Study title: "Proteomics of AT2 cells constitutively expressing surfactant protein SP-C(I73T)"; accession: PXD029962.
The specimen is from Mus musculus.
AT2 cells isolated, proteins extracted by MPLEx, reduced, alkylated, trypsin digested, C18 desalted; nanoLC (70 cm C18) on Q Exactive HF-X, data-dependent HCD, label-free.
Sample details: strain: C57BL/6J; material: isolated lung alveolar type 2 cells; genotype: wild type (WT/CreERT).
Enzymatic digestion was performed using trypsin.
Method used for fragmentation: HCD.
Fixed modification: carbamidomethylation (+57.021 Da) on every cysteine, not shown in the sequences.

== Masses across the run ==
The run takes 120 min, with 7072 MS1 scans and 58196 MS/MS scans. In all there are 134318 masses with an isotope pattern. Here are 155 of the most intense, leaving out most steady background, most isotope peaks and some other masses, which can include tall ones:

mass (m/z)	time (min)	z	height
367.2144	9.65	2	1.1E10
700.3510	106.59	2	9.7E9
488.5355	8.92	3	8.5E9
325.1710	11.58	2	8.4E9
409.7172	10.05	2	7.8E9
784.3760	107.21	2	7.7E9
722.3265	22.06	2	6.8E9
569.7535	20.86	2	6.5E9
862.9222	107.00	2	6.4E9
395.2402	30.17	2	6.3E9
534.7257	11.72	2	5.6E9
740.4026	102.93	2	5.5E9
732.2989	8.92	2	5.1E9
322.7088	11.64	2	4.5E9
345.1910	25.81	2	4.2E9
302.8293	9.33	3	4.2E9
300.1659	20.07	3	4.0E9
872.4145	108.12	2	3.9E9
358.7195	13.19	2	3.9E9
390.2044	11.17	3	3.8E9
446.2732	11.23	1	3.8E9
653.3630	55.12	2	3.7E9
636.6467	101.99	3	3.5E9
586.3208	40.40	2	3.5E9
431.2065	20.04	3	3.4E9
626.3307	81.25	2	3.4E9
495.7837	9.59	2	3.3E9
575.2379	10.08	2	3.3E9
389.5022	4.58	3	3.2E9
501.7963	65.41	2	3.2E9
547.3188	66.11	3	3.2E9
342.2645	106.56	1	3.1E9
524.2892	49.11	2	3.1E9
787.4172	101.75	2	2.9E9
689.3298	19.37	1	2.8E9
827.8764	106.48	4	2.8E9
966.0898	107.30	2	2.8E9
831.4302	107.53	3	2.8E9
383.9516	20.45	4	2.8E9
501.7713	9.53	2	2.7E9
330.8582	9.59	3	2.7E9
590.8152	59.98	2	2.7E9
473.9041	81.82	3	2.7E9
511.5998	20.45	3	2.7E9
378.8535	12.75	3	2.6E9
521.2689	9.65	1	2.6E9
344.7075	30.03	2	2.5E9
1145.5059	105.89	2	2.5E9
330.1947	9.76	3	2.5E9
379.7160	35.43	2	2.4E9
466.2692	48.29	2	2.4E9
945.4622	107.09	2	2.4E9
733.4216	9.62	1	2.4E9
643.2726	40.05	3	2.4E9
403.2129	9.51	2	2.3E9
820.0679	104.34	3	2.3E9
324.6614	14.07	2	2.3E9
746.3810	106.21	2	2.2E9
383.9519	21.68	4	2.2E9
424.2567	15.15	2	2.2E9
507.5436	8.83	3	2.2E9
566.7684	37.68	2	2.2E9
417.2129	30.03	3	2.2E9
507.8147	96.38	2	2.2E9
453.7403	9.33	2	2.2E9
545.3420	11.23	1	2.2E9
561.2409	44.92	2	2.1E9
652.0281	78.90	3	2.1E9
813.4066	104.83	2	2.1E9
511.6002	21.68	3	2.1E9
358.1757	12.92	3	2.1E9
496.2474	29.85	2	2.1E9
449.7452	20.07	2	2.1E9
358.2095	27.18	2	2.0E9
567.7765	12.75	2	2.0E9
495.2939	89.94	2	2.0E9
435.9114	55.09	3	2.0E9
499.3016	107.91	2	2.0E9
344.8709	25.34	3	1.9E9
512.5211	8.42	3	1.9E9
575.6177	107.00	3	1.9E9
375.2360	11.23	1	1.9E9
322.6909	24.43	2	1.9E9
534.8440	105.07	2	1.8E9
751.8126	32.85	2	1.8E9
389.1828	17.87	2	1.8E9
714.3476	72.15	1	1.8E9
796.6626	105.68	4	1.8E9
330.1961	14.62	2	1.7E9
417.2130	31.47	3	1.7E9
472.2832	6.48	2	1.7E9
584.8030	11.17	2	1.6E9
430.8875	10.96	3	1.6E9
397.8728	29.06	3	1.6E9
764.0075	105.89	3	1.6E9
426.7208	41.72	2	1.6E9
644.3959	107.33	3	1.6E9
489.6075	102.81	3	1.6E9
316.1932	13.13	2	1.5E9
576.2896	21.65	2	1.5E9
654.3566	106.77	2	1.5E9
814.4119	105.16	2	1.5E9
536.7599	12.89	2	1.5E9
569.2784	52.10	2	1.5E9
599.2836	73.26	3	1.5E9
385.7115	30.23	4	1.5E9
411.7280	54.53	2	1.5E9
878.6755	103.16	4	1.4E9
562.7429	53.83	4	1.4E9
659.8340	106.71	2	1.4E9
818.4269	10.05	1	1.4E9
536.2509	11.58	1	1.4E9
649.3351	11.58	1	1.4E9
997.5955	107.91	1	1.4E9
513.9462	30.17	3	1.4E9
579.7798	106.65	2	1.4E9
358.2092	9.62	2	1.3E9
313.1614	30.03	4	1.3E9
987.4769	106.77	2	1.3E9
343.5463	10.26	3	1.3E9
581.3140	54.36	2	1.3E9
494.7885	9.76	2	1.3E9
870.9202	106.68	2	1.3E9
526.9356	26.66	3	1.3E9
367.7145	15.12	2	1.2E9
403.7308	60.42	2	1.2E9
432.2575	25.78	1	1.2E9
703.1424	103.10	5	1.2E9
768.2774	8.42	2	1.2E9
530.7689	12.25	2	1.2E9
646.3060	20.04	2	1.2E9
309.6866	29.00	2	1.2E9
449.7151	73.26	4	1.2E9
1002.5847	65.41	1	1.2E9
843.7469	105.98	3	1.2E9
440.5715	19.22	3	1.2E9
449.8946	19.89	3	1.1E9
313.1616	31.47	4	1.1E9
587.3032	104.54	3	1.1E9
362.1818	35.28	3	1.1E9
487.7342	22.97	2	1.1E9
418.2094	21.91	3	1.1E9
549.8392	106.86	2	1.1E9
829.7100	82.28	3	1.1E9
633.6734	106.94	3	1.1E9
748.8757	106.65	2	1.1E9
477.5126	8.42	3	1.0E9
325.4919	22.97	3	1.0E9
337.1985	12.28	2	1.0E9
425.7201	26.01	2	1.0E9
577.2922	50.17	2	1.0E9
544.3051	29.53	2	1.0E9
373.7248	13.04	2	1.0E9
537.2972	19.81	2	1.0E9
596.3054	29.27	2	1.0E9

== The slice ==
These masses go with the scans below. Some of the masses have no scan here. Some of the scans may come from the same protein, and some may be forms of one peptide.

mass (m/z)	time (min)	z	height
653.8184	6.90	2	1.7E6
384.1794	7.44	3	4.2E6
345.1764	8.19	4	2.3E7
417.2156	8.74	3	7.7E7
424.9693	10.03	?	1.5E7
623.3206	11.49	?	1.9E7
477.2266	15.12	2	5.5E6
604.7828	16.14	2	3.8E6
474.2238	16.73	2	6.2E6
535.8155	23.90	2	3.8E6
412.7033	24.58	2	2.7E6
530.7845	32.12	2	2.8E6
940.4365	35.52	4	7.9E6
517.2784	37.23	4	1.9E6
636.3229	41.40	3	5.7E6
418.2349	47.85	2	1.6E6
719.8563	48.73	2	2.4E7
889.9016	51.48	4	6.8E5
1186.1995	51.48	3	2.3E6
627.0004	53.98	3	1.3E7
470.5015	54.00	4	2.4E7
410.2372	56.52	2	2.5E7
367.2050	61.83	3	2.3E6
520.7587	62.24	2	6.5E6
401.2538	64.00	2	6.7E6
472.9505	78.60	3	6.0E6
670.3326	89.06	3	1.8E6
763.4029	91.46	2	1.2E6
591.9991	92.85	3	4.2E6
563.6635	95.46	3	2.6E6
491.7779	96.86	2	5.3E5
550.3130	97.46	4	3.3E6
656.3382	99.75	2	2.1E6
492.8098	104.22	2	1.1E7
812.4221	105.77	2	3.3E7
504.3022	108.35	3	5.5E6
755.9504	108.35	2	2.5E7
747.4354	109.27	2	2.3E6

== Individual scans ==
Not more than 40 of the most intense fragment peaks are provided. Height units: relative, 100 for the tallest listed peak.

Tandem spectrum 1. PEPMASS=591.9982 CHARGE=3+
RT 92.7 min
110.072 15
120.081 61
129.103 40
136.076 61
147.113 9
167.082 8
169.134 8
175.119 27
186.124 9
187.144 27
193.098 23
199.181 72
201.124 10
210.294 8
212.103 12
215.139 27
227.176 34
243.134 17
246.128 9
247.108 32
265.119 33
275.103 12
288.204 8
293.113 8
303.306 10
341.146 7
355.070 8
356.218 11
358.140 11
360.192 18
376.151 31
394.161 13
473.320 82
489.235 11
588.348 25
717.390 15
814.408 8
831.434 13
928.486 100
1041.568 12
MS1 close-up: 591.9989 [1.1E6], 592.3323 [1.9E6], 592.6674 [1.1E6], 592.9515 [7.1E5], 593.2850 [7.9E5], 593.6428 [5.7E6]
Hits:
- ILEYTLLPNEN(+0.98)GKLR, confident, 99%
Protein: BPI fold-containing family B member 1 (Bpifb1, Q61114)
Marked peaks:
175.119 y1
288.204 y2
473.320 y4
588.348 y5
717.390 y6
831.434 y7
928.486 y8
1041.568 y9
227.176 b2
356.218 b3
814.408 y7-17
199.181 a2
186.124 int GK
187.144 int TL-28
212.103 int PN
215.139 int TL
243.134 int LE
247.108 int YT-18
265.119 int YT
275.103 int EY-18
293.113 int EY
341.146 int PNE
376.151 int EYT-18
394.161 int EYT
136.076 imm(Y)

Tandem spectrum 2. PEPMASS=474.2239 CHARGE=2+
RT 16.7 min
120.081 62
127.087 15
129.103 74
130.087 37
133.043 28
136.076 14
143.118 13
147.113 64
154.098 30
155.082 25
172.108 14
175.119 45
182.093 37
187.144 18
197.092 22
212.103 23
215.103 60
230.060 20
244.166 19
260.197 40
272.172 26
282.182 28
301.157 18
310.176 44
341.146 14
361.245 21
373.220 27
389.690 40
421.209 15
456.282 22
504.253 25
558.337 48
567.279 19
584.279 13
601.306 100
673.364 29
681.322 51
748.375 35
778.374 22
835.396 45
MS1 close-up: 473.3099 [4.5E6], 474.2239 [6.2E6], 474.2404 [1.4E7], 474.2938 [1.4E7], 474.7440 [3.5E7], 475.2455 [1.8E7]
Hits:
- CNDGKTPR, confident, 99%
Protein: Lysozyme C-1 (Lyz1, P17897) (or a close relative)
Marked peaks:
175.119 y1
272.172 y2
373.220 y3
558.337 y5
673.364 y6
133.043 a1

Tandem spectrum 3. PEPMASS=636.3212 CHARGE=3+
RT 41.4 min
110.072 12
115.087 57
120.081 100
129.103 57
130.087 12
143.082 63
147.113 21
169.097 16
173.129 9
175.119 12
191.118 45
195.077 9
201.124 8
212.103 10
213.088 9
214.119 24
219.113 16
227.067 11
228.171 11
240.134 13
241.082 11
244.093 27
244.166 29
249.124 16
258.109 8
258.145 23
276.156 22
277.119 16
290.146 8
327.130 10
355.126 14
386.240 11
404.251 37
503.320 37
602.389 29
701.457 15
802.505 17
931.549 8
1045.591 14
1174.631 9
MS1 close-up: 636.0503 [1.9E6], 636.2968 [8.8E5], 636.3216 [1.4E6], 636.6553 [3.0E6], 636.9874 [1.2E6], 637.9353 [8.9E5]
Hits:
- AAAFEDQENETVVVKEK, confident, 99%
Protein: Talin-1 (Tln1, P26039)
Marked peaks:
147.113 y1
276.156 y2
404.251 y3
503.320 y4
602.389 y5
701.457 y6
802.505 y7
931.549 y8
1045.591 y9
1174.631 y10
143.082 b2
214.119 b3
129.103 y1-18
130.087 y1-17
258.145 y2-18
386.240 y3-18
115.087 a2
173.129 int TV-28
191.118 int AF-28
201.124 int TV
219.113 int AF
228.171 int VK
244.093 int DQ
249.124 int FE-28
258.109 int QE
277.119 int FE
120.081 imm(F)

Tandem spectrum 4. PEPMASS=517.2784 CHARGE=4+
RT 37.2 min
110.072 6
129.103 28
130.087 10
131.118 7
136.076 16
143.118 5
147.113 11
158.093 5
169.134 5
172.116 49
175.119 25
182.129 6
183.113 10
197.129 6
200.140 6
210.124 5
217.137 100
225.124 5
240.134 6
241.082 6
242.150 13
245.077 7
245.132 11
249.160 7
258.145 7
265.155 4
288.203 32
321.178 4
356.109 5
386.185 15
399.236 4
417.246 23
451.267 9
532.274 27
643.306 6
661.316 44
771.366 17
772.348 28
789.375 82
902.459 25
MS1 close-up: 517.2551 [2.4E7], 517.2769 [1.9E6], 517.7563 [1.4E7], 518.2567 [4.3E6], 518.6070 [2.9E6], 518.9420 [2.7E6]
Hits:
- QVLQLQASHKESEEALQK, possible, 60%
Protein: Ribosome-binding protein 1 (Rrbp1, Q99PL5), if the peptide is right
Marked peaks:
147.113 y1
129.103 y1-18
130.087 y1-17
258.145 y2-17
210.124 b2-18
451.267 b4-18
200.140 a2
110.072 imm(H)
Likely interfering peptide: MLQEDELR/2 at m/z 517.25, with y1 175.119, b2 245.132, y2 288.203, y3 417.246, y4 532.274, y5 661.316, y6 789.375, y7 902.459

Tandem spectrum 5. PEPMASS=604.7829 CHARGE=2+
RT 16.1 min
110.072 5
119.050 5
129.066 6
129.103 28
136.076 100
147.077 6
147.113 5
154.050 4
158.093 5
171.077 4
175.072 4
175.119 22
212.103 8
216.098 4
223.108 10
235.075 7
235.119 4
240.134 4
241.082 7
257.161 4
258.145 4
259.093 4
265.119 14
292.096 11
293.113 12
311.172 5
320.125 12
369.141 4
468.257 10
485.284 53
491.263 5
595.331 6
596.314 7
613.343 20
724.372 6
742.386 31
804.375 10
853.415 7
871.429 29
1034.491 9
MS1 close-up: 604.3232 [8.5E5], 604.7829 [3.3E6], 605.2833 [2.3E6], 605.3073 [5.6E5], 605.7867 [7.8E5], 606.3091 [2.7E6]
Hits:
- SSYEEQPNVR, confident, 99%
Protein: Transmembrane protein 231 (Tmem231, Q3U284)
Marked peaks:
175.119 y1
485.284 y4
613.343 y5
742.386 y6
871.429 y7
1034.491 y8
175.072 b2
158.093 y1-17
257.161 y2-17
468.257 y4-17
596.314 y5-17
724.372 y6-18
853.415 y7-18
320.125 b3-18
147.077 a2
212.103 int PN
241.082 int EE-18
259.093 int EE
265.119 int YE-28
293.113 int YE
311.172 int PNV
136.076 imm(Y)

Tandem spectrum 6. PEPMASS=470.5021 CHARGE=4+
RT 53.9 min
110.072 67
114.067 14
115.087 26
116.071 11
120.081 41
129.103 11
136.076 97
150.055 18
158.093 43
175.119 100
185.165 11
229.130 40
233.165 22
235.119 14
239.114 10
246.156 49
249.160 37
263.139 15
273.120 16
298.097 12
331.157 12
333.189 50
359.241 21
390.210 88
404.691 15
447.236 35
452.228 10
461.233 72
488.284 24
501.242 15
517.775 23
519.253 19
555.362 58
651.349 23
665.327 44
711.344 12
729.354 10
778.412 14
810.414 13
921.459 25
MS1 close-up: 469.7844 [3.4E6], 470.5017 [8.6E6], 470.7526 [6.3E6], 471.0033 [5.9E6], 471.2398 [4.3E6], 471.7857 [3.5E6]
Hits:
- IFTHSTPHIVLNEGSAR, probable, 90%
Protein: BPI fold-containing family B member 1 (Bpifb1, Q61114)
Marked peaks:
175.119 y1
246.156 y2
333.189 y3
390.210 y4
519.253 y5
921.459 b8
461.233 b8^2
517.775 b9^2
158.093 y1-17
229.130 y2-17
501.242 y5-18
729.354 y7-17
452.228 b8-18^2
233.165 a2
235.119 int PH
239.114 int TH
110.072 imm(H)
120.081 imm(F)

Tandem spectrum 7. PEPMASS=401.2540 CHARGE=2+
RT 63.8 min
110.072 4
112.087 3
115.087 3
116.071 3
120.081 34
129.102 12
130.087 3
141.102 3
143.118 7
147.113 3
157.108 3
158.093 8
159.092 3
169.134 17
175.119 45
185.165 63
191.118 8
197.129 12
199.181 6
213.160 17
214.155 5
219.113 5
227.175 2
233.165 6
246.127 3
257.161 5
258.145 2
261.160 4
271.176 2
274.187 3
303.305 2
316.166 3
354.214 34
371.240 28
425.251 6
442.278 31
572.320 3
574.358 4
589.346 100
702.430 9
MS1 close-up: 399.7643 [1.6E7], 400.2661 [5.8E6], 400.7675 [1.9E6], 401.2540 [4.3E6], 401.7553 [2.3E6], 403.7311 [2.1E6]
Hits:
- VLFAPVR, confident, 99%
Protein: Major vault protein (Mvp, Q9EQK5)
Marked peaks:
175.119 y1
274.187 y2
371.240 y3
442.278 y4
589.346 y5
702.430 y6
213.160 b2
157.108 y1-18
158.093 y1-17
257.161 y2-17
354.214 y3-17
425.251 y4-17
572.320 y5-17
185.165 a2
169.134 int PV-28
191.118 int FA-28
197.129 int PV
219.113 int FA
233.165 int LF-28
261.160 int LF
316.166 int FAP
112.087 imm(R-17)
120.081 imm(F)

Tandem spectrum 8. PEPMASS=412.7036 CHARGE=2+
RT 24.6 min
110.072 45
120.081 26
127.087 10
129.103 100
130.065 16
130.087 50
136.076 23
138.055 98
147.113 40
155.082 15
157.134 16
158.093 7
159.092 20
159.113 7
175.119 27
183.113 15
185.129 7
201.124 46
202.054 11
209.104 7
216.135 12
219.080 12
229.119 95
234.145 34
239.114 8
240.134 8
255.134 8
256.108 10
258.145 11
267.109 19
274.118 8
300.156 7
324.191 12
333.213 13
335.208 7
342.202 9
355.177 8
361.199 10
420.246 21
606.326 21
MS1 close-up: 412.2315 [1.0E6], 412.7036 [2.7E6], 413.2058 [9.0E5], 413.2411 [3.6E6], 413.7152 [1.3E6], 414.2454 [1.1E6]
Hits:
- AM(+15.99)WSVSK, confident, 99%
Protein: BPI fold-containing family B member 1 (Bpifb1, Q61114)
Marked peaks:
147.113 y1
234.145 y2
333.213 y3
420.246 y4
606.326 y5
219.080 b2
129.103 y1-18
130.087 y1-17
216.135 y2-18
155.082 b2-64
159.092 imm(W)

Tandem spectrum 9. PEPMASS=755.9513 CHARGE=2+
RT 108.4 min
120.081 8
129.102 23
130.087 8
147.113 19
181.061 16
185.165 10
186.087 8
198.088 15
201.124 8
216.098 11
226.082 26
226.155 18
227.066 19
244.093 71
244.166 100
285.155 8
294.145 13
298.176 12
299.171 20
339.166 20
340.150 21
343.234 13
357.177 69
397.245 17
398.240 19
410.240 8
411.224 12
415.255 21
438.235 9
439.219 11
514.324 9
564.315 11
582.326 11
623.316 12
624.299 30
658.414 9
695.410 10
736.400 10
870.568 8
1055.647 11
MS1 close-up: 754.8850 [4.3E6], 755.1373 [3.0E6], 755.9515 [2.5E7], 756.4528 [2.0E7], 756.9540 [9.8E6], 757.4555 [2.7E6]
Hits:
- QDLVNAIVTTLVPK, confident, 99%
Protein: BPI fold-containing family B member 1 (Bpifb1, Q61114)
Marked peaks:
147.113 y1
244.166 y2
343.234 y3
658.414 y6
870.568 y8
1055.647 y10
244.093 b2
357.177 b3
129.102 y1-18
130.087 y1-17
226.155 y2-18
226.082 b2-18
227.066 b2-17
339.166 b3-18
340.150 b3-17
438.235 b4-18
439.219 b4-17
623.316 b6-18
624.299 b6-17
736.400 b7-18
216.098 a2
186.087 int NA
201.124 int VT
285.155 int VNA
299.171 int NAI
398.240 int LVNA
415.255 int IVTT

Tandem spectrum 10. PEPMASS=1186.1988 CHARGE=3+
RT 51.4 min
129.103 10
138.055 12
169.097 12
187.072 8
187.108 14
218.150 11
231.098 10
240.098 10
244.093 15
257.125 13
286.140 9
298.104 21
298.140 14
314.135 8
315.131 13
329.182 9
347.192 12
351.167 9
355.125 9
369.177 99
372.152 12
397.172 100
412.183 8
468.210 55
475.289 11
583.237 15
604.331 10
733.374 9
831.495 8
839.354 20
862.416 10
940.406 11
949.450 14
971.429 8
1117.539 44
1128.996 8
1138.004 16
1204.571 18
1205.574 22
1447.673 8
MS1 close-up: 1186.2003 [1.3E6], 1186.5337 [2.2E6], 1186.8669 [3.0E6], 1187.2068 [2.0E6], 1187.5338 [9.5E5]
Hits:
- (-17.03)-QADVADQQTTELPAENGETENQSPASEEEKEAK, probable, 90%
Protein: Non-histone chromosomal protein HMG-14 (Hmgn1, P18608)
Marked peaks:
218.150 y2
347.192 y3
475.289 y4
604.331 y5
733.374 y6
862.416 y7
949.450 y8
1117.539 y10
1204.571 y11
298.104 b3
397.172 b4
468.210 b5
583.237 b6
839.354 b8
940.406 b9
129.103 y1-18
329.182 y3-18
1128.996 y21-17^2
369.177 a4
169.097 int PA
187.072 int AD
231.098 int TE
244.093 int DQ
257.125 int QQ
286.140 int ADV
298.140 int PAE
315.131 int ADQ
372.152 int DQQ
412.183 int PAEN
1205.574 y11+i

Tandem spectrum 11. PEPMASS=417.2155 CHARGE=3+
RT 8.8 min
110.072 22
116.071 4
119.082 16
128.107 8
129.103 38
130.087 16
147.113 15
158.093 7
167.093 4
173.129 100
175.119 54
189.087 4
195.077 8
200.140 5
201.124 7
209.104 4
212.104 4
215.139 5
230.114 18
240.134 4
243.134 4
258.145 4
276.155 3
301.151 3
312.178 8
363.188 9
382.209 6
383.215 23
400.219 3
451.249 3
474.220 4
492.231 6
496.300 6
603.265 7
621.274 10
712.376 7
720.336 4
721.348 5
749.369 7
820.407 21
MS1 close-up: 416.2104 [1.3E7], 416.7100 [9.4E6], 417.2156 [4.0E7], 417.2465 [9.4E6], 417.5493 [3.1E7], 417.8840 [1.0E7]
Hits:
- SLTQAKEESEK, confident, 99%
Protein: Ribosome-binding protein 1 (Rrbp1, Q99PL5)
Marked peaks:
147.113 y1
276.155 y2
363.188 y3
492.231 y4
621.274 y5
749.369 y6
820.407 y7
201.124 b2
129.103 y1-18
130.087 y1-17
258.145 y2-18
474.220 y4-18
603.265 y5-18
173.129 a2
200.140 int AK
212.104 int TQ-18
215.139 int LT
230.114 int TQ
301.151 int TQA

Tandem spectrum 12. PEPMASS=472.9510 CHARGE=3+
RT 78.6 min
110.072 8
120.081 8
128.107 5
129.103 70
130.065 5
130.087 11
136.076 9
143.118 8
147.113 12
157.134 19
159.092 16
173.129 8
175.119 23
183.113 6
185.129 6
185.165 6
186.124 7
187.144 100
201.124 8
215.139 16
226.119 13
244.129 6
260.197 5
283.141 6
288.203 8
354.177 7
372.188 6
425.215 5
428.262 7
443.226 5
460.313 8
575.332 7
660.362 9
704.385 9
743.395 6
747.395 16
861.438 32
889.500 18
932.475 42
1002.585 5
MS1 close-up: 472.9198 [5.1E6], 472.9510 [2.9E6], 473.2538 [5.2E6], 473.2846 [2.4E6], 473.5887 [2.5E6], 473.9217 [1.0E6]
Hits:
- TLVTLGKEDLSIK, confident, 99%
Protein: [Pyruvate dehydrogenase (acetyl-transferring)] kinase isozyme 3, mitochondrial (Pdk3, Q922H2)
Marked peaks:
147.113 y1
260.197 y2
460.313 y4
704.385 y6
889.500 y8
1002.585 y9
215.139 b2
129.103 y1-18
130.087 y1-17
187.144 a2

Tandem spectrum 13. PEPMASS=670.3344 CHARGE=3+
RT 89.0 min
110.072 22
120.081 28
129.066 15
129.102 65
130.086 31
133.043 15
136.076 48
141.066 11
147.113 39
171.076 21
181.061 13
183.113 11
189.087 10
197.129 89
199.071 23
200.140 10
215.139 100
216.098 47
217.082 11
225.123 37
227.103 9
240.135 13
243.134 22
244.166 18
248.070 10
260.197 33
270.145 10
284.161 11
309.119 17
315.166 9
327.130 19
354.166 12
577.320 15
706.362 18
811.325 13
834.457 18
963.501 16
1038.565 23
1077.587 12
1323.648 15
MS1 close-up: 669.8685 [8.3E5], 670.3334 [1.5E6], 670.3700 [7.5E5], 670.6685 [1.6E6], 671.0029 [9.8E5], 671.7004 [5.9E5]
Hits:
- ELESQVSCLEKETSELK, confident, 99%
Protein: Ribosome-binding protein 1 (Rrbp1, Q99PL5)
Marked peaks:
147.113 y1
260.197 y2
577.320 y5
706.362 y6
834.457 y7
963.501 y8
1323.648 y11
243.134 b2
129.102 y1-18
130.086 y1-17
225.123 b2-18
354.166 b3-18
215.139 a2
315.166 int SQV
133.043 imm(C(cam))

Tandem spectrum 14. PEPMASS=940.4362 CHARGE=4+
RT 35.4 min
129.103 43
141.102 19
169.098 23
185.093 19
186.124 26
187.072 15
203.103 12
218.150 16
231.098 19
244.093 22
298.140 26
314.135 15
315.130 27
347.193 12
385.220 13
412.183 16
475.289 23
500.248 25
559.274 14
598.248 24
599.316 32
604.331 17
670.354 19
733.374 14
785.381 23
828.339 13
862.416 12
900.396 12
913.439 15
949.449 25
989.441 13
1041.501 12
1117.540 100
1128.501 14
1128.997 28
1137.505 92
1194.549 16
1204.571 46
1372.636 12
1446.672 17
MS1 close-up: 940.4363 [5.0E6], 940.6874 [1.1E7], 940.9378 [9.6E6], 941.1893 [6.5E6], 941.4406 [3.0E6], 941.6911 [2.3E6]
Compared with scan 10, the neutral mass is about 202.14 Da heavier. The peaks in common include that scan's y3, y4, y5, y6, y7, y8, y10 and y11. Shifted by that mass: scan 10's b3 to 500.248 (b5 here), b4 to 599.316 (b6 here), b5 to 670.354 (b7 here), b6 to 785.381 (b8 here), b8 to 1041.501 (b10 here).
Hits:
- GKQADVADQQTTELPAENGETENQSPASEEEKEAK, confident, 99%
Protein: Non-histone chromosomal protein HMG-14 (Hmgn1, P18608)
Marked peaks:
218.150 y2
347.193 y3
475.289 y4
604.331 y5
733.374 y6
862.416 y7
949.449 y8
1117.540 y10
559.274 y10^2
1204.571 y11
1446.672 y13
1137.505 y21^2
186.124 b2
385.220 b4
500.248 b5
599.316 b6
670.354 b7
785.381 b8
913.439 b9
1041.501 b10
1372.636 b13
129.103 y1-18
1128.501 y21-18^2
1128.997 y21-17^2
169.098 b2-17
185.093 int SP
187.072 int AD
203.103 int TT
231.098 int TE
244.093 int DQ
298.140 int PAE
315.130 int QAD
412.183 int PAEN
598.248 int PAENGE

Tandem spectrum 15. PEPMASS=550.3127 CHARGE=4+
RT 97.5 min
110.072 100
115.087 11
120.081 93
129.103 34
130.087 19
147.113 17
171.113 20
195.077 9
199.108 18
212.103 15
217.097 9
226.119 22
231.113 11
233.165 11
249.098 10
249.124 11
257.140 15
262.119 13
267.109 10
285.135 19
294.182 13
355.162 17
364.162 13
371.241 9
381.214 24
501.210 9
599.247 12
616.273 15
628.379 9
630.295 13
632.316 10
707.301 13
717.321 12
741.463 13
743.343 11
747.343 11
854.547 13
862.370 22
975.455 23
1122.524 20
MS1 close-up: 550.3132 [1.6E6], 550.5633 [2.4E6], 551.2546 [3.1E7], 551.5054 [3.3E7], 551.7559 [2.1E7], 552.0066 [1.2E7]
Hits:
- IPEHDLDPNVTIILKEPVR, possible, 60%
Protein: Ribosome-binding protein 1 (Rrbp1, Q99PL5), if the peptide is right
Marked peaks:
371.241 y3
628.379 y5
741.463 y6
854.547 y7
110.072 imm(H)
Likely interfering peptide: TPQEFNPEHFLDDNHSFK/4 at m/z 551.26, with y1 147.113, b2 199.108, y2 294.182, y3 381.214, y5 632.316, b6 717.321, y6 747.343, y7 862.370, y8 975.455, y9 1122.524

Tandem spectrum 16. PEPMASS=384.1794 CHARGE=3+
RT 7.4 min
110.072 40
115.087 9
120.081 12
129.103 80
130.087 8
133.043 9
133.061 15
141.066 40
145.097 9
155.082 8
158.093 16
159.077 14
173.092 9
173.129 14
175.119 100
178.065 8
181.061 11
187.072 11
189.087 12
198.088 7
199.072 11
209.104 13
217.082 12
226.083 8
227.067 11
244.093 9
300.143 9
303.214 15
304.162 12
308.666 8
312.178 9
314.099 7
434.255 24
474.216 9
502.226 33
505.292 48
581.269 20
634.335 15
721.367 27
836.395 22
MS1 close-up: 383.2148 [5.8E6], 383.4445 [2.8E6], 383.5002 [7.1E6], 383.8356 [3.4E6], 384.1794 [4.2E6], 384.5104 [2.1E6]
Hits:
- ADQDSEAMKR, confident, 99%
Protein: Talin-1 (Tln1, P26039) (or a close relative)
Marked peaks:
175.119 y1
303.214 y2
434.255 y3
505.292 y4
634.335 y5
721.367 y6
836.395 y7
187.072 b2
158.093 y1-17
308.666 y5-18^2
474.216 y8-17^2
159.077 a2
189.087 int SE-28
199.072 int SE-18
217.082 int SE
244.093 int DQ

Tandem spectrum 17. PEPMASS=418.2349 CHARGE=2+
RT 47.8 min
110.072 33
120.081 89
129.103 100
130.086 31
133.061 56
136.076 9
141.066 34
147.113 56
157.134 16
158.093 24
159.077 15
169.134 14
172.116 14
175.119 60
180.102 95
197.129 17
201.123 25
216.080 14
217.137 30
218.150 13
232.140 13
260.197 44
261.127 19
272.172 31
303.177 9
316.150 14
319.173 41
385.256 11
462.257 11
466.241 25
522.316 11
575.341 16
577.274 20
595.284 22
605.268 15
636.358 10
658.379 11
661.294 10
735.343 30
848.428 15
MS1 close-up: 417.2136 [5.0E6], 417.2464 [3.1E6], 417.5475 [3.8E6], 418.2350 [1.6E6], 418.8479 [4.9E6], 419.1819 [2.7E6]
Hits:
- LM(+15.99)ISDIK, confident, 99%
Protein: BPI fold-containing family B member 1 (Bpifb1, Q61114)
Marked peaks:
147.113 y1
260.197 y2
462.257 y4
575.341 y5
261.127 b2
129.103 y1-18
130.086 y1-17
658.379 y6-64
197.129 b2-64

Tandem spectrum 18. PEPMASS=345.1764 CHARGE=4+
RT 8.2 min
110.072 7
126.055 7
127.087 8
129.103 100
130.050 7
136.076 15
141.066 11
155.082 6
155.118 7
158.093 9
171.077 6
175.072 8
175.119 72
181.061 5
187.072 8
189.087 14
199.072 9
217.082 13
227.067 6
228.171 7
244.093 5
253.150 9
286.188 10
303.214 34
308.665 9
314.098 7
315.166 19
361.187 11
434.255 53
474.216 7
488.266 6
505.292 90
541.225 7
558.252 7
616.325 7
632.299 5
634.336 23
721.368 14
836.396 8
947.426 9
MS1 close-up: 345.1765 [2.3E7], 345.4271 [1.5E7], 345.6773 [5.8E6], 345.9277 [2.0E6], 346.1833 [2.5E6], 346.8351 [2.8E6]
Relative to scan 16, the neutral mass is about 227.16 Da heavier. Recurring here: that scan's y1, y2, y3, y4, y5, y6 and y7.
Hits:
- VKADQDSEAMKR, confident, 98%
Protein: Talin-1 (Tln1, P26039) (or a close relative)
Marked peaks:
175.119 y1
303.214 y2
434.255 y3
505.292 y4
253.150 y4^2
634.336 y5
721.368 y6
361.187 y6^2
836.396 y7
228.171 b2
158.093 y1-17
286.188 y2-17
488.266 y4-17
616.325 y5-18
308.665 y5-18^2
947.426 y8-17
474.216 y8-17^2
187.072 int AD
189.087 int SE-28
199.072 int SE-18
217.082 int SE
244.093 int DQ
315.166 int KAD

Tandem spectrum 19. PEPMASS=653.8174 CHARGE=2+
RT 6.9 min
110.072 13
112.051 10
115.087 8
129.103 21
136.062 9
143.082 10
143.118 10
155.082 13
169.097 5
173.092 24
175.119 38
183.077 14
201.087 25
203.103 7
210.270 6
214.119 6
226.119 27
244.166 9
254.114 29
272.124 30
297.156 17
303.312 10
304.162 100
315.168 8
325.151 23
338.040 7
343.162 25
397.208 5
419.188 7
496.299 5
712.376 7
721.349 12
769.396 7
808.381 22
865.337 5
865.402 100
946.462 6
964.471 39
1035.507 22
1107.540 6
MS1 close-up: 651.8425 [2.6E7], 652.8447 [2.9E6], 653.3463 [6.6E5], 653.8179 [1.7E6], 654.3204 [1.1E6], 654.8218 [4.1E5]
Hits:
- EAAAVGSSSKDER, confident, 99%
Protein: Symplekin (Sympk, Q80X82)
Marked peaks:
175.119 y1
304.162 y2
419.188 y3
721.349 y6
808.381 y7
865.402 y8
964.471 y9
1035.507 y10
201.087 b2
272.124 b3
343.162 b4
946.462 y9-18
183.077 b2-18
254.114 b3-18
325.151 b4-18
173.092 a2
315.168 a4
115.087 int AA-28
143.082 int AA
214.119 int AAA

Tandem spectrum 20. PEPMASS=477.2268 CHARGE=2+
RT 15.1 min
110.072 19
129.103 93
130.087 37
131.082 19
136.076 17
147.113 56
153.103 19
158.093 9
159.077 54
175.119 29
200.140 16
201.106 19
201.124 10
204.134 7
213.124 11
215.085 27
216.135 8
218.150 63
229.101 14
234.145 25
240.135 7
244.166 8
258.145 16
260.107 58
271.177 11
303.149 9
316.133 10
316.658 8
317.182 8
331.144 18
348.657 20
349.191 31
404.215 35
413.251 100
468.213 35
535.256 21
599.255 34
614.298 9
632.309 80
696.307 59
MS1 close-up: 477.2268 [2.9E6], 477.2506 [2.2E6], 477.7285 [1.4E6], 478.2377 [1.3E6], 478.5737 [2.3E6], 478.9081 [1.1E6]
Hits:
- TGVPMSM(+15.99)SK, probable, 95%
Protein: BPI fold-containing family B member 1 (Bpifb1, Q61114)
Marked peaks:
147.113 y1
234.145 y2
468.213 y4
599.255 y5
696.307 y6
348.657 y6^2
159.077 b2
258.145 b3
129.103 y1-18
130.087 y1-17
216.135 y2-18
317.182 y3-64
404.215 y4-64
535.256 y5-64
632.309 y6-64
316.658 y6-64^2
240.135 b3-18
131.082 a2
316.133 int PMS

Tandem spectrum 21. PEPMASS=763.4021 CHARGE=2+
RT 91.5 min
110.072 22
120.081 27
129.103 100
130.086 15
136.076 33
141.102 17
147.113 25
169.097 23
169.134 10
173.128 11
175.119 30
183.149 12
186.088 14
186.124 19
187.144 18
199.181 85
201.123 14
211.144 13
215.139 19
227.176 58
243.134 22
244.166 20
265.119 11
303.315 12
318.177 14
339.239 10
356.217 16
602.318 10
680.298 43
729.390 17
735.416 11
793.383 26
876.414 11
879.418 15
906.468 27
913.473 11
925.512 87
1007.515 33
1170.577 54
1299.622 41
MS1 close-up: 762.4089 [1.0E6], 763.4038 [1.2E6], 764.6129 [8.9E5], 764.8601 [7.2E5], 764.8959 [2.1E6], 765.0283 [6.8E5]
Relative to scan 1, this peptide measures about 248.18 Da lighter. Recurring here: scan 1's b2 and b3. Shifted by that mass: that scan's y8 to 680.298 (y6 here), y9 to 793.383 (y7 here).
Hits:
- ILEYTLLPNENGK plus a sodium ion in place of a proton (+21.982 Da), site not determined, probable, 90%
Protein: BPI fold-containing family B member 1 (Bpifb1, Q61114)
Marked peaks:
147.113 y1
318.177 y3
680.298 y6
793.383 y7
906.468 y8
1007.515 y9
1170.577 y10
1299.622 y11
227.176 b2
356.217 b3
129.103 y1-18
130.086 y1-17
186.124 y2-18
602.318 b5-18
199.181 a2
183.149 int LP-28
187.144 int TL-28
211.144 int LP
215.139 int TL
243.134 int LE
265.119 int YT
136.076 imm(Y)

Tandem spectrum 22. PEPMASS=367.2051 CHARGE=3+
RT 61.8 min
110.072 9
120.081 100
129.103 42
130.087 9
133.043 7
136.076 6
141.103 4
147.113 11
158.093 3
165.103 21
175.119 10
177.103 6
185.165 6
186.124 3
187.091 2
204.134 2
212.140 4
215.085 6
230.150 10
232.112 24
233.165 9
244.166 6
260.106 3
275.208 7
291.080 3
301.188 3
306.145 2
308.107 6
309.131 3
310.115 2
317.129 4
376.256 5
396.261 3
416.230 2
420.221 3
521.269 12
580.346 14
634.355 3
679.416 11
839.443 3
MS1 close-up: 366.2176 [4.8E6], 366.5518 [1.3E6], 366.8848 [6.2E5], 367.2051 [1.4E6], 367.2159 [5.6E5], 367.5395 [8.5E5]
Hits:
- LFCVGFTKK, confident, 99%
Protein: Small ribosomal subunit protein eS1 (Rps3a, P97351)
Marked peaks:
147.113 y1
275.208 y2
376.256 y3
580.346 y5
679.416 y6
839.443 y7
129.103 y1-18
130.087 y1-17
233.165 a2
212.140 int TK-18
230.150 int TK
232.112 int CV-28
260.106 int CV
306.145 int GFT
308.107 int FC
317.129 int CVG
120.081 imm(F)
133.043 imm(C(cam))

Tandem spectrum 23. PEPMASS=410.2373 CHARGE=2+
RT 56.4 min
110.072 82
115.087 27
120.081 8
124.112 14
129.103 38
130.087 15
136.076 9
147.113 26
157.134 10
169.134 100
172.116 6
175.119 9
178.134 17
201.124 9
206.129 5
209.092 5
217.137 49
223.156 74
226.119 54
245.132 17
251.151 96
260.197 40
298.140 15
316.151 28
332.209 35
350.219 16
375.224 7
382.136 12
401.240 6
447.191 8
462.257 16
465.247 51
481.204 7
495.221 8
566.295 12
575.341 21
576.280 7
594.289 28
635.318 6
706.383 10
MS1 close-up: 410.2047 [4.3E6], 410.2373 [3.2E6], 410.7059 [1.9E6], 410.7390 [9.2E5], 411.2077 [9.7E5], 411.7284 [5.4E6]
Relative to scan 17, the neutral mass is about 16.00 Da lighter. Recurring here: scan 17's y1, y2, y4 and y5. Shifted by that mass: scan 17's b2 to 245.132.
Hits:
- LMISDIK, confident, 99%
Protein: BPI fold-containing family B member 1 (Bpifb1, Q61114)
Marked peaks:
147.113 y1
260.197 y2
375.224 y3
462.257 y4
575.341 y5
706.383 y6
245.132 b2
129.103 y1-18
130.087 y1-17
217.137 a2
298.140 int ISD-18
316.151 int ISD
447.191 int MISD

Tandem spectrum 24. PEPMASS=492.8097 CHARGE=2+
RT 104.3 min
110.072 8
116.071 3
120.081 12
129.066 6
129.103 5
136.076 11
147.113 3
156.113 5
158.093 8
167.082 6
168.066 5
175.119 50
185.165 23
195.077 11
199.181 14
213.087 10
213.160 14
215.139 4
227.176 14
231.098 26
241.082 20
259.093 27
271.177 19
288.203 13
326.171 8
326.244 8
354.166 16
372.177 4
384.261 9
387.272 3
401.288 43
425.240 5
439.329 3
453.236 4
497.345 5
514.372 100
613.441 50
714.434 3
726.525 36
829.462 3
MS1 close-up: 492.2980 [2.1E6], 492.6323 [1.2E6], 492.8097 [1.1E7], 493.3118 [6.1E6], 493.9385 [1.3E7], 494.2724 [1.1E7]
Hits:
- EELVILLR, confident, 99%
Protein: BPI fold-containing family B member 1 (Bpifb1, Q61114)
Marked peaks:
175.119 y1
288.203 y2
401.288 y3
514.372 y4
613.441 y5
726.525 y6
259.093 b2
372.177 b3
158.093 y1-17
271.177 y2-17
384.261 y3-17
497.345 y4-17
241.082 b2-18
354.166 b3-18
453.236 b4-18
231.098 a2
185.165 int LV-28
199.181 int IL-28
213.160 int LV
227.176 int IL
326.244 int LVI
439.329 int LVIL

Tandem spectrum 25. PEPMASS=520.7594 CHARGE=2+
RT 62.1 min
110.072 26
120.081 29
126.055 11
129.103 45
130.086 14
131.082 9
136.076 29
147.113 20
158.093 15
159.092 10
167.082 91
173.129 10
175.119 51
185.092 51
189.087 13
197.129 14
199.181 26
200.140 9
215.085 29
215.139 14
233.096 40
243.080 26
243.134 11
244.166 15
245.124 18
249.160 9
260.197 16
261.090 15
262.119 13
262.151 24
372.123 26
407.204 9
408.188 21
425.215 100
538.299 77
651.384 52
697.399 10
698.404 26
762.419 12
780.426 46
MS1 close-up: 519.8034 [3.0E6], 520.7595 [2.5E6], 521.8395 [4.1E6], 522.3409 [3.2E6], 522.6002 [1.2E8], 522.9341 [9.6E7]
Hits:
- EMELIYSR, confident, 99%
Protein: Major vault protein (Mvp, Q9EQK5)
Marked peaks:
175.119 y1
262.151 y2
425.215 y3
538.299 y4
651.384 y5
780.426 y6
261.090 b2
158.093 y1-17
245.124 y2-17
407.204 y3-18
408.188 y3-17
762.419 y6-18
243.080 b2-18
372.123 b3-18
233.096 a2
215.139 int EL-28
243.134 int EL
136.076 imm(Y)

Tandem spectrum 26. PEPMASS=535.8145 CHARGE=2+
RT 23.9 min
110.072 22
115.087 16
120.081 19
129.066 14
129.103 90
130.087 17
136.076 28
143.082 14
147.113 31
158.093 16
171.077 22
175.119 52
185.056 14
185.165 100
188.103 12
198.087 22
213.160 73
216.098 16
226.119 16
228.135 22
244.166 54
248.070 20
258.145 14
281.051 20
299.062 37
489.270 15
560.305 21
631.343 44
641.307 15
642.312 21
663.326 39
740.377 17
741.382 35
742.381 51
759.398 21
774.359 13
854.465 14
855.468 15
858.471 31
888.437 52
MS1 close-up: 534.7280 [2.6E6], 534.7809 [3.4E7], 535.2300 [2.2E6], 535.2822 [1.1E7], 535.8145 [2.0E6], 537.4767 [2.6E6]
Hits:
- VLVQAAGSTPK, confident, 99%
Protein: DNA-binding protein RFX2 (Rfx2, P48379)
Marked peaks:
147.113 y1
244.166 y2
489.270 y5
560.305 y6
631.343 y7
759.398 y8
858.471 y9
213.160 b2
129.103 y1-18
130.087 y1-17
742.381 y8-17
185.165 a2
115.087 int AA-28
129.066 int AG
143.082 int AA
198.087 int AGS-18
216.098 int AGS
228.135 int VQ

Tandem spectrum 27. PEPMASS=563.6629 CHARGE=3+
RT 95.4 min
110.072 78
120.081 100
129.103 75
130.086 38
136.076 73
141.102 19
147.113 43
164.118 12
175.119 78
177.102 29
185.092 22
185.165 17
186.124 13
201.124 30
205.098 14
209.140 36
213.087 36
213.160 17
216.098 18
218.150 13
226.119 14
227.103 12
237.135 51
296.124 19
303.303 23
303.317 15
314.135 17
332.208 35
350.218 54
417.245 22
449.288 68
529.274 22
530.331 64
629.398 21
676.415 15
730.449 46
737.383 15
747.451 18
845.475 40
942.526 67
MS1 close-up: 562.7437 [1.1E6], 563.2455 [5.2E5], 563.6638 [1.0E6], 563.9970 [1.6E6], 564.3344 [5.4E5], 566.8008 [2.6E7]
Hits:
- HVIVLNAPDTVLIER, confident, 99%
Protein: Adenylate kinase 8 (Ak8, Q32M07)
Marked peaks:
175.119 y1
417.245 y3
530.331 y4
629.398 y5
730.449 y6
845.475 y7
942.526 y8
237.135 b2
350.218 b3
449.288 b4
676.415 b6
747.451 b7
332.208 b3-18
209.140 a2
185.092 int PD-28
185.165 int VI-28
201.124 int TV
213.087 int PD
213.160 int VI
296.124 int PDT-18
314.135 int PDT
110.072 imm(H)

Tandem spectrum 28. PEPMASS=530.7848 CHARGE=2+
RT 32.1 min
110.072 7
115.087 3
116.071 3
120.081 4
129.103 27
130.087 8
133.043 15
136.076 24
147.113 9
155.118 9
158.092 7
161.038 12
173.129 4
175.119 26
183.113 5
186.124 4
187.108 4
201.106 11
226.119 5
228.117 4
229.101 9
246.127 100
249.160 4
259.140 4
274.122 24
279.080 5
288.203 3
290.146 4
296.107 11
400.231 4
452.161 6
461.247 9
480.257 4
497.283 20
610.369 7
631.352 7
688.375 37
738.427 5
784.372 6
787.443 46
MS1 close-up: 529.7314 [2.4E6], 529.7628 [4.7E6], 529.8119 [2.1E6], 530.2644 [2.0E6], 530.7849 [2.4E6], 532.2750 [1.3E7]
Hits:
- CIVGVAGGATR, confident, 99%
Protein: RUS family member 1 (Rusf1, Q91W34)
Marked peaks:
175.119 y1
461.247 y5
631.352 y7
688.375 y8
787.443 y9
274.122 b2
158.092 y1-17
259.140 y2-17
133.043 a1
246.127 a2

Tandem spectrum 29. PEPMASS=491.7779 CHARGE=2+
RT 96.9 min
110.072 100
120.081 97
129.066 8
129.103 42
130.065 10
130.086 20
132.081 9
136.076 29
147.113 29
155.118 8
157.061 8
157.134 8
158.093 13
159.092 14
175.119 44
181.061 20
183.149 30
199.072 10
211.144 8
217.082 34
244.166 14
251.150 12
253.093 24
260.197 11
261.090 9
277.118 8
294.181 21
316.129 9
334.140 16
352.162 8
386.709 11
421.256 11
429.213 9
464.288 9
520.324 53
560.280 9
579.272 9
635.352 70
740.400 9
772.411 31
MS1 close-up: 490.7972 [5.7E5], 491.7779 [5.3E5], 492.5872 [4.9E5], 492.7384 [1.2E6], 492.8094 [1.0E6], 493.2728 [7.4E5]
Hits:
- PLHDVFVR, confident, 99%
Protein: Small ribosomal subunit protein eS1 (Rps3a, P97351)
Marked peaks:
175.119 y1
421.256 y3
520.324 y4
635.352 y5
772.411 y6
386.709 y6^2
211.144 b2
158.093 y1-17
183.149 a2
251.150 int LH
253.093 int HD
352.162 int HDV
110.072 imm(H)
120.081 imm(F)

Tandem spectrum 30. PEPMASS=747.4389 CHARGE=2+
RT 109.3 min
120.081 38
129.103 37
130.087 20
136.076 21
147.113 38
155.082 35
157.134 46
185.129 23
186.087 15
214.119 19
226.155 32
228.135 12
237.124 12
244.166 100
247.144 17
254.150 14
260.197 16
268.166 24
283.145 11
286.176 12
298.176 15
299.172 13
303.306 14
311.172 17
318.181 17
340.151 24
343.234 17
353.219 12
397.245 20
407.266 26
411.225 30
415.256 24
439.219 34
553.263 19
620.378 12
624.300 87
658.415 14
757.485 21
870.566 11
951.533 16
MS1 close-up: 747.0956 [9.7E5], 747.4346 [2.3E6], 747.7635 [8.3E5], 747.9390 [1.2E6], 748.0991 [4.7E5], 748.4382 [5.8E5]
Relative to scan 9, this peptide measures about 17.02 Da lighter. The peaks in common include scan 9's y1, y2, y3, y6 and y8. Shifted by that mass: that scan's b3 to 340.151.
Hits:
- (-17.03)-QDLVNAIVTTLVPK, confident, 99%
Protein: BPI fold-containing family B member 1 (Bpifb1, Q61114)
Marked peaks:
147.113 y1
244.166 y2
343.234 y3
658.415 y6
757.485 y7
870.566 y8
340.151 b3
439.219 b4
553.263 b5
624.300 b6
129.103 y1-18
130.087 y1-17
226.155 y2-18
411.225 a4
299.172 int NAI
415.256 int IVTT

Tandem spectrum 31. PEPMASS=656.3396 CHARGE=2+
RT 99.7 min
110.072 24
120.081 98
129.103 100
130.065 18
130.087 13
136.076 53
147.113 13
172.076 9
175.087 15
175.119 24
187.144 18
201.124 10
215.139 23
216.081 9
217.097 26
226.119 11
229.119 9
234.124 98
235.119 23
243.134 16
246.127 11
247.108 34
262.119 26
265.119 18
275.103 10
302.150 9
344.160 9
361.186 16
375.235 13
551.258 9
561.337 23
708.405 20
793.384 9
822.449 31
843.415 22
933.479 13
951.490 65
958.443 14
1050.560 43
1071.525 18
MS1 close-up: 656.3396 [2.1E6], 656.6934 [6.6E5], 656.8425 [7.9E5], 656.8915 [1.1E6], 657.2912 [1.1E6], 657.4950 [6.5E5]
Hits:
- NFVENFSVISR, confident, 99%
Protein: Elongator complex protein 2 (Elp2, Q91WG4)
Marked peaks:
175.119 y1
375.235 y3
561.337 y5
708.405 y6
822.449 y7
951.490 y8
1050.560 y9
262.119 b2
361.186 b3
933.479 y8-18
344.160 b3-17
234.124 a2
201.124 int IS
229.119 int VE
120.081 imm(F)

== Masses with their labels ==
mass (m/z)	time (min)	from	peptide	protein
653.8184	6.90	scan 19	EAAAVGSSSKDER	Sympk
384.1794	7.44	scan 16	ADQDSEAMKR	Tln1 (or a close relative)
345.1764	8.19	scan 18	VKADQDSEAMKR	Tln1 (or a close relative)
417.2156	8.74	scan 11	SLTQAKEESEK	Rrbp1
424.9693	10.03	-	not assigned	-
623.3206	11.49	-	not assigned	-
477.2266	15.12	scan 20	TGVPMSM(+15.99)SK	Bpifb1
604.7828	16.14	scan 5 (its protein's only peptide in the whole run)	SSYEEQPNVR	Tmem231 (rests on one peptide)
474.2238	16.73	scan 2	CNDGKTPR	Lyz1 (or a close relative)
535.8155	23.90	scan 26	VLVQAAGSTPK	Rfx2
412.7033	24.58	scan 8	AM(+15.99)WSVSK	Bpifb1
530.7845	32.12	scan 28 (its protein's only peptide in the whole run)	CIVGVAGGATR	Rusf1 (rests on one peptide)
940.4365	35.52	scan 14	GKQADVADQQTTELPAENGETENQSPASEEEKEAK	Hmgn1
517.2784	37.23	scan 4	QVLQLQASHKESEEALQK (uncertain)	Rrbp1, if the peptide is right
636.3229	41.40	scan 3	AAAFEDQENETVVVKEK	Tln1
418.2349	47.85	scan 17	LM(+15.99)ISDIK	Bpifb1
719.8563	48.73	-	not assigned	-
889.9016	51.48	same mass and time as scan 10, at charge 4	(-17.03)-QADVADQQTTELPAENGETENQSPASEEEKEAK	Hmgn1
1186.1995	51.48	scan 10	(-17.03)-QADVADQQTTELPAENGETENQSPASEEEKEAK	Hmgn1
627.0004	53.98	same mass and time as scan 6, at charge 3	IFTHSTPHIVLNEGSAR	Bpifb1
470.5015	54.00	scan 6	IFTHSTPHIVLNEGSAR	Bpifb1
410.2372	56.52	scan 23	LMISDIK	Bpifb1
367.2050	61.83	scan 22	LFCVGFTKK	Rps3a
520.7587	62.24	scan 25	EMELIYSR	Mvp
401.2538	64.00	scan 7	VLFAPVR	Mvp
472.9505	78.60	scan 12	TLVTLGKEDLSIK	Pdk3
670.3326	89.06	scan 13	ELESQVSCLEKETSELK	Rrbp1
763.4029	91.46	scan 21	ILEYTLLPNENGK, carrying a sodium ion in place of a proton (+21.982 Da) at an undetermined site	Bpifb1
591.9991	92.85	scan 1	ILEYTLLPNEN(+0.98)GKLR	Bpifb1
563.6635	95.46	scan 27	HVIVLNAPDTVLIER	Ak8
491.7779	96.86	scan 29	PLHDVFVR	Rps3a
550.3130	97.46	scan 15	IPEHDLDPNVTIILKEPVR (uncertain)	Rrbp1, if the peptide is right
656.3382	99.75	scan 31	NFVENFSVISR	Elp2
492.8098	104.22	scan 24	EELVILLR	Bpifb1
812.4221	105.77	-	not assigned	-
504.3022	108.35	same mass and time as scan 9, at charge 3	QDLVNAIVTTLVPK	Bpifb1
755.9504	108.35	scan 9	QDLVNAIVTTLVPK	Bpifb1
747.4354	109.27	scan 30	(-17.03)-QDLVNAIVTTLVPK	Bpifb1

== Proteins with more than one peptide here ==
- Scans 1, 6, 8, 9, 17, 20, 21, 23, 24 and 30: 8 peptides of BPI fold-containing family B member 1 (Bpifb1, Q61114). These scans cover residues 285-306, 339-355, 408-414, 428-451 and 458-464 of its 474 residues.
- Scans 3, 16 and 18: 3 peptides of Talin-1 (Tln1, P26039). These scans cover residues 2444-2455 and 2477-2493 of its 2541 residues. 2 of the peptides could also come from a close relative.
- Scans 7 and 25: 2 peptides of Major vault protein (Mvp, Q9EQK5). These scans cover residues 43-49 and 767-774 of its 861 residues.
- Scans 10 and 14: 2 peptides of Non-histone chromosomal protein HMG-14 (Hmgn1, P18608). These scans cover residues 60-94 of its 96 residues.
- Scans 11 and 13: 2 peptides of Ribosome-binding protein 1 (Rrbp1, Q99PL5). These scans cover residues 1191-1207 and 1244-1254 of its 1605 residues. Scans 4 and 15 may belong here too.
- Scans 22 and 29: 2 peptides of Small ribosomal subunit protein eS1 (Rps3a, P97351). These scans cover residues 137-145 and 206-213 of its 264 residues.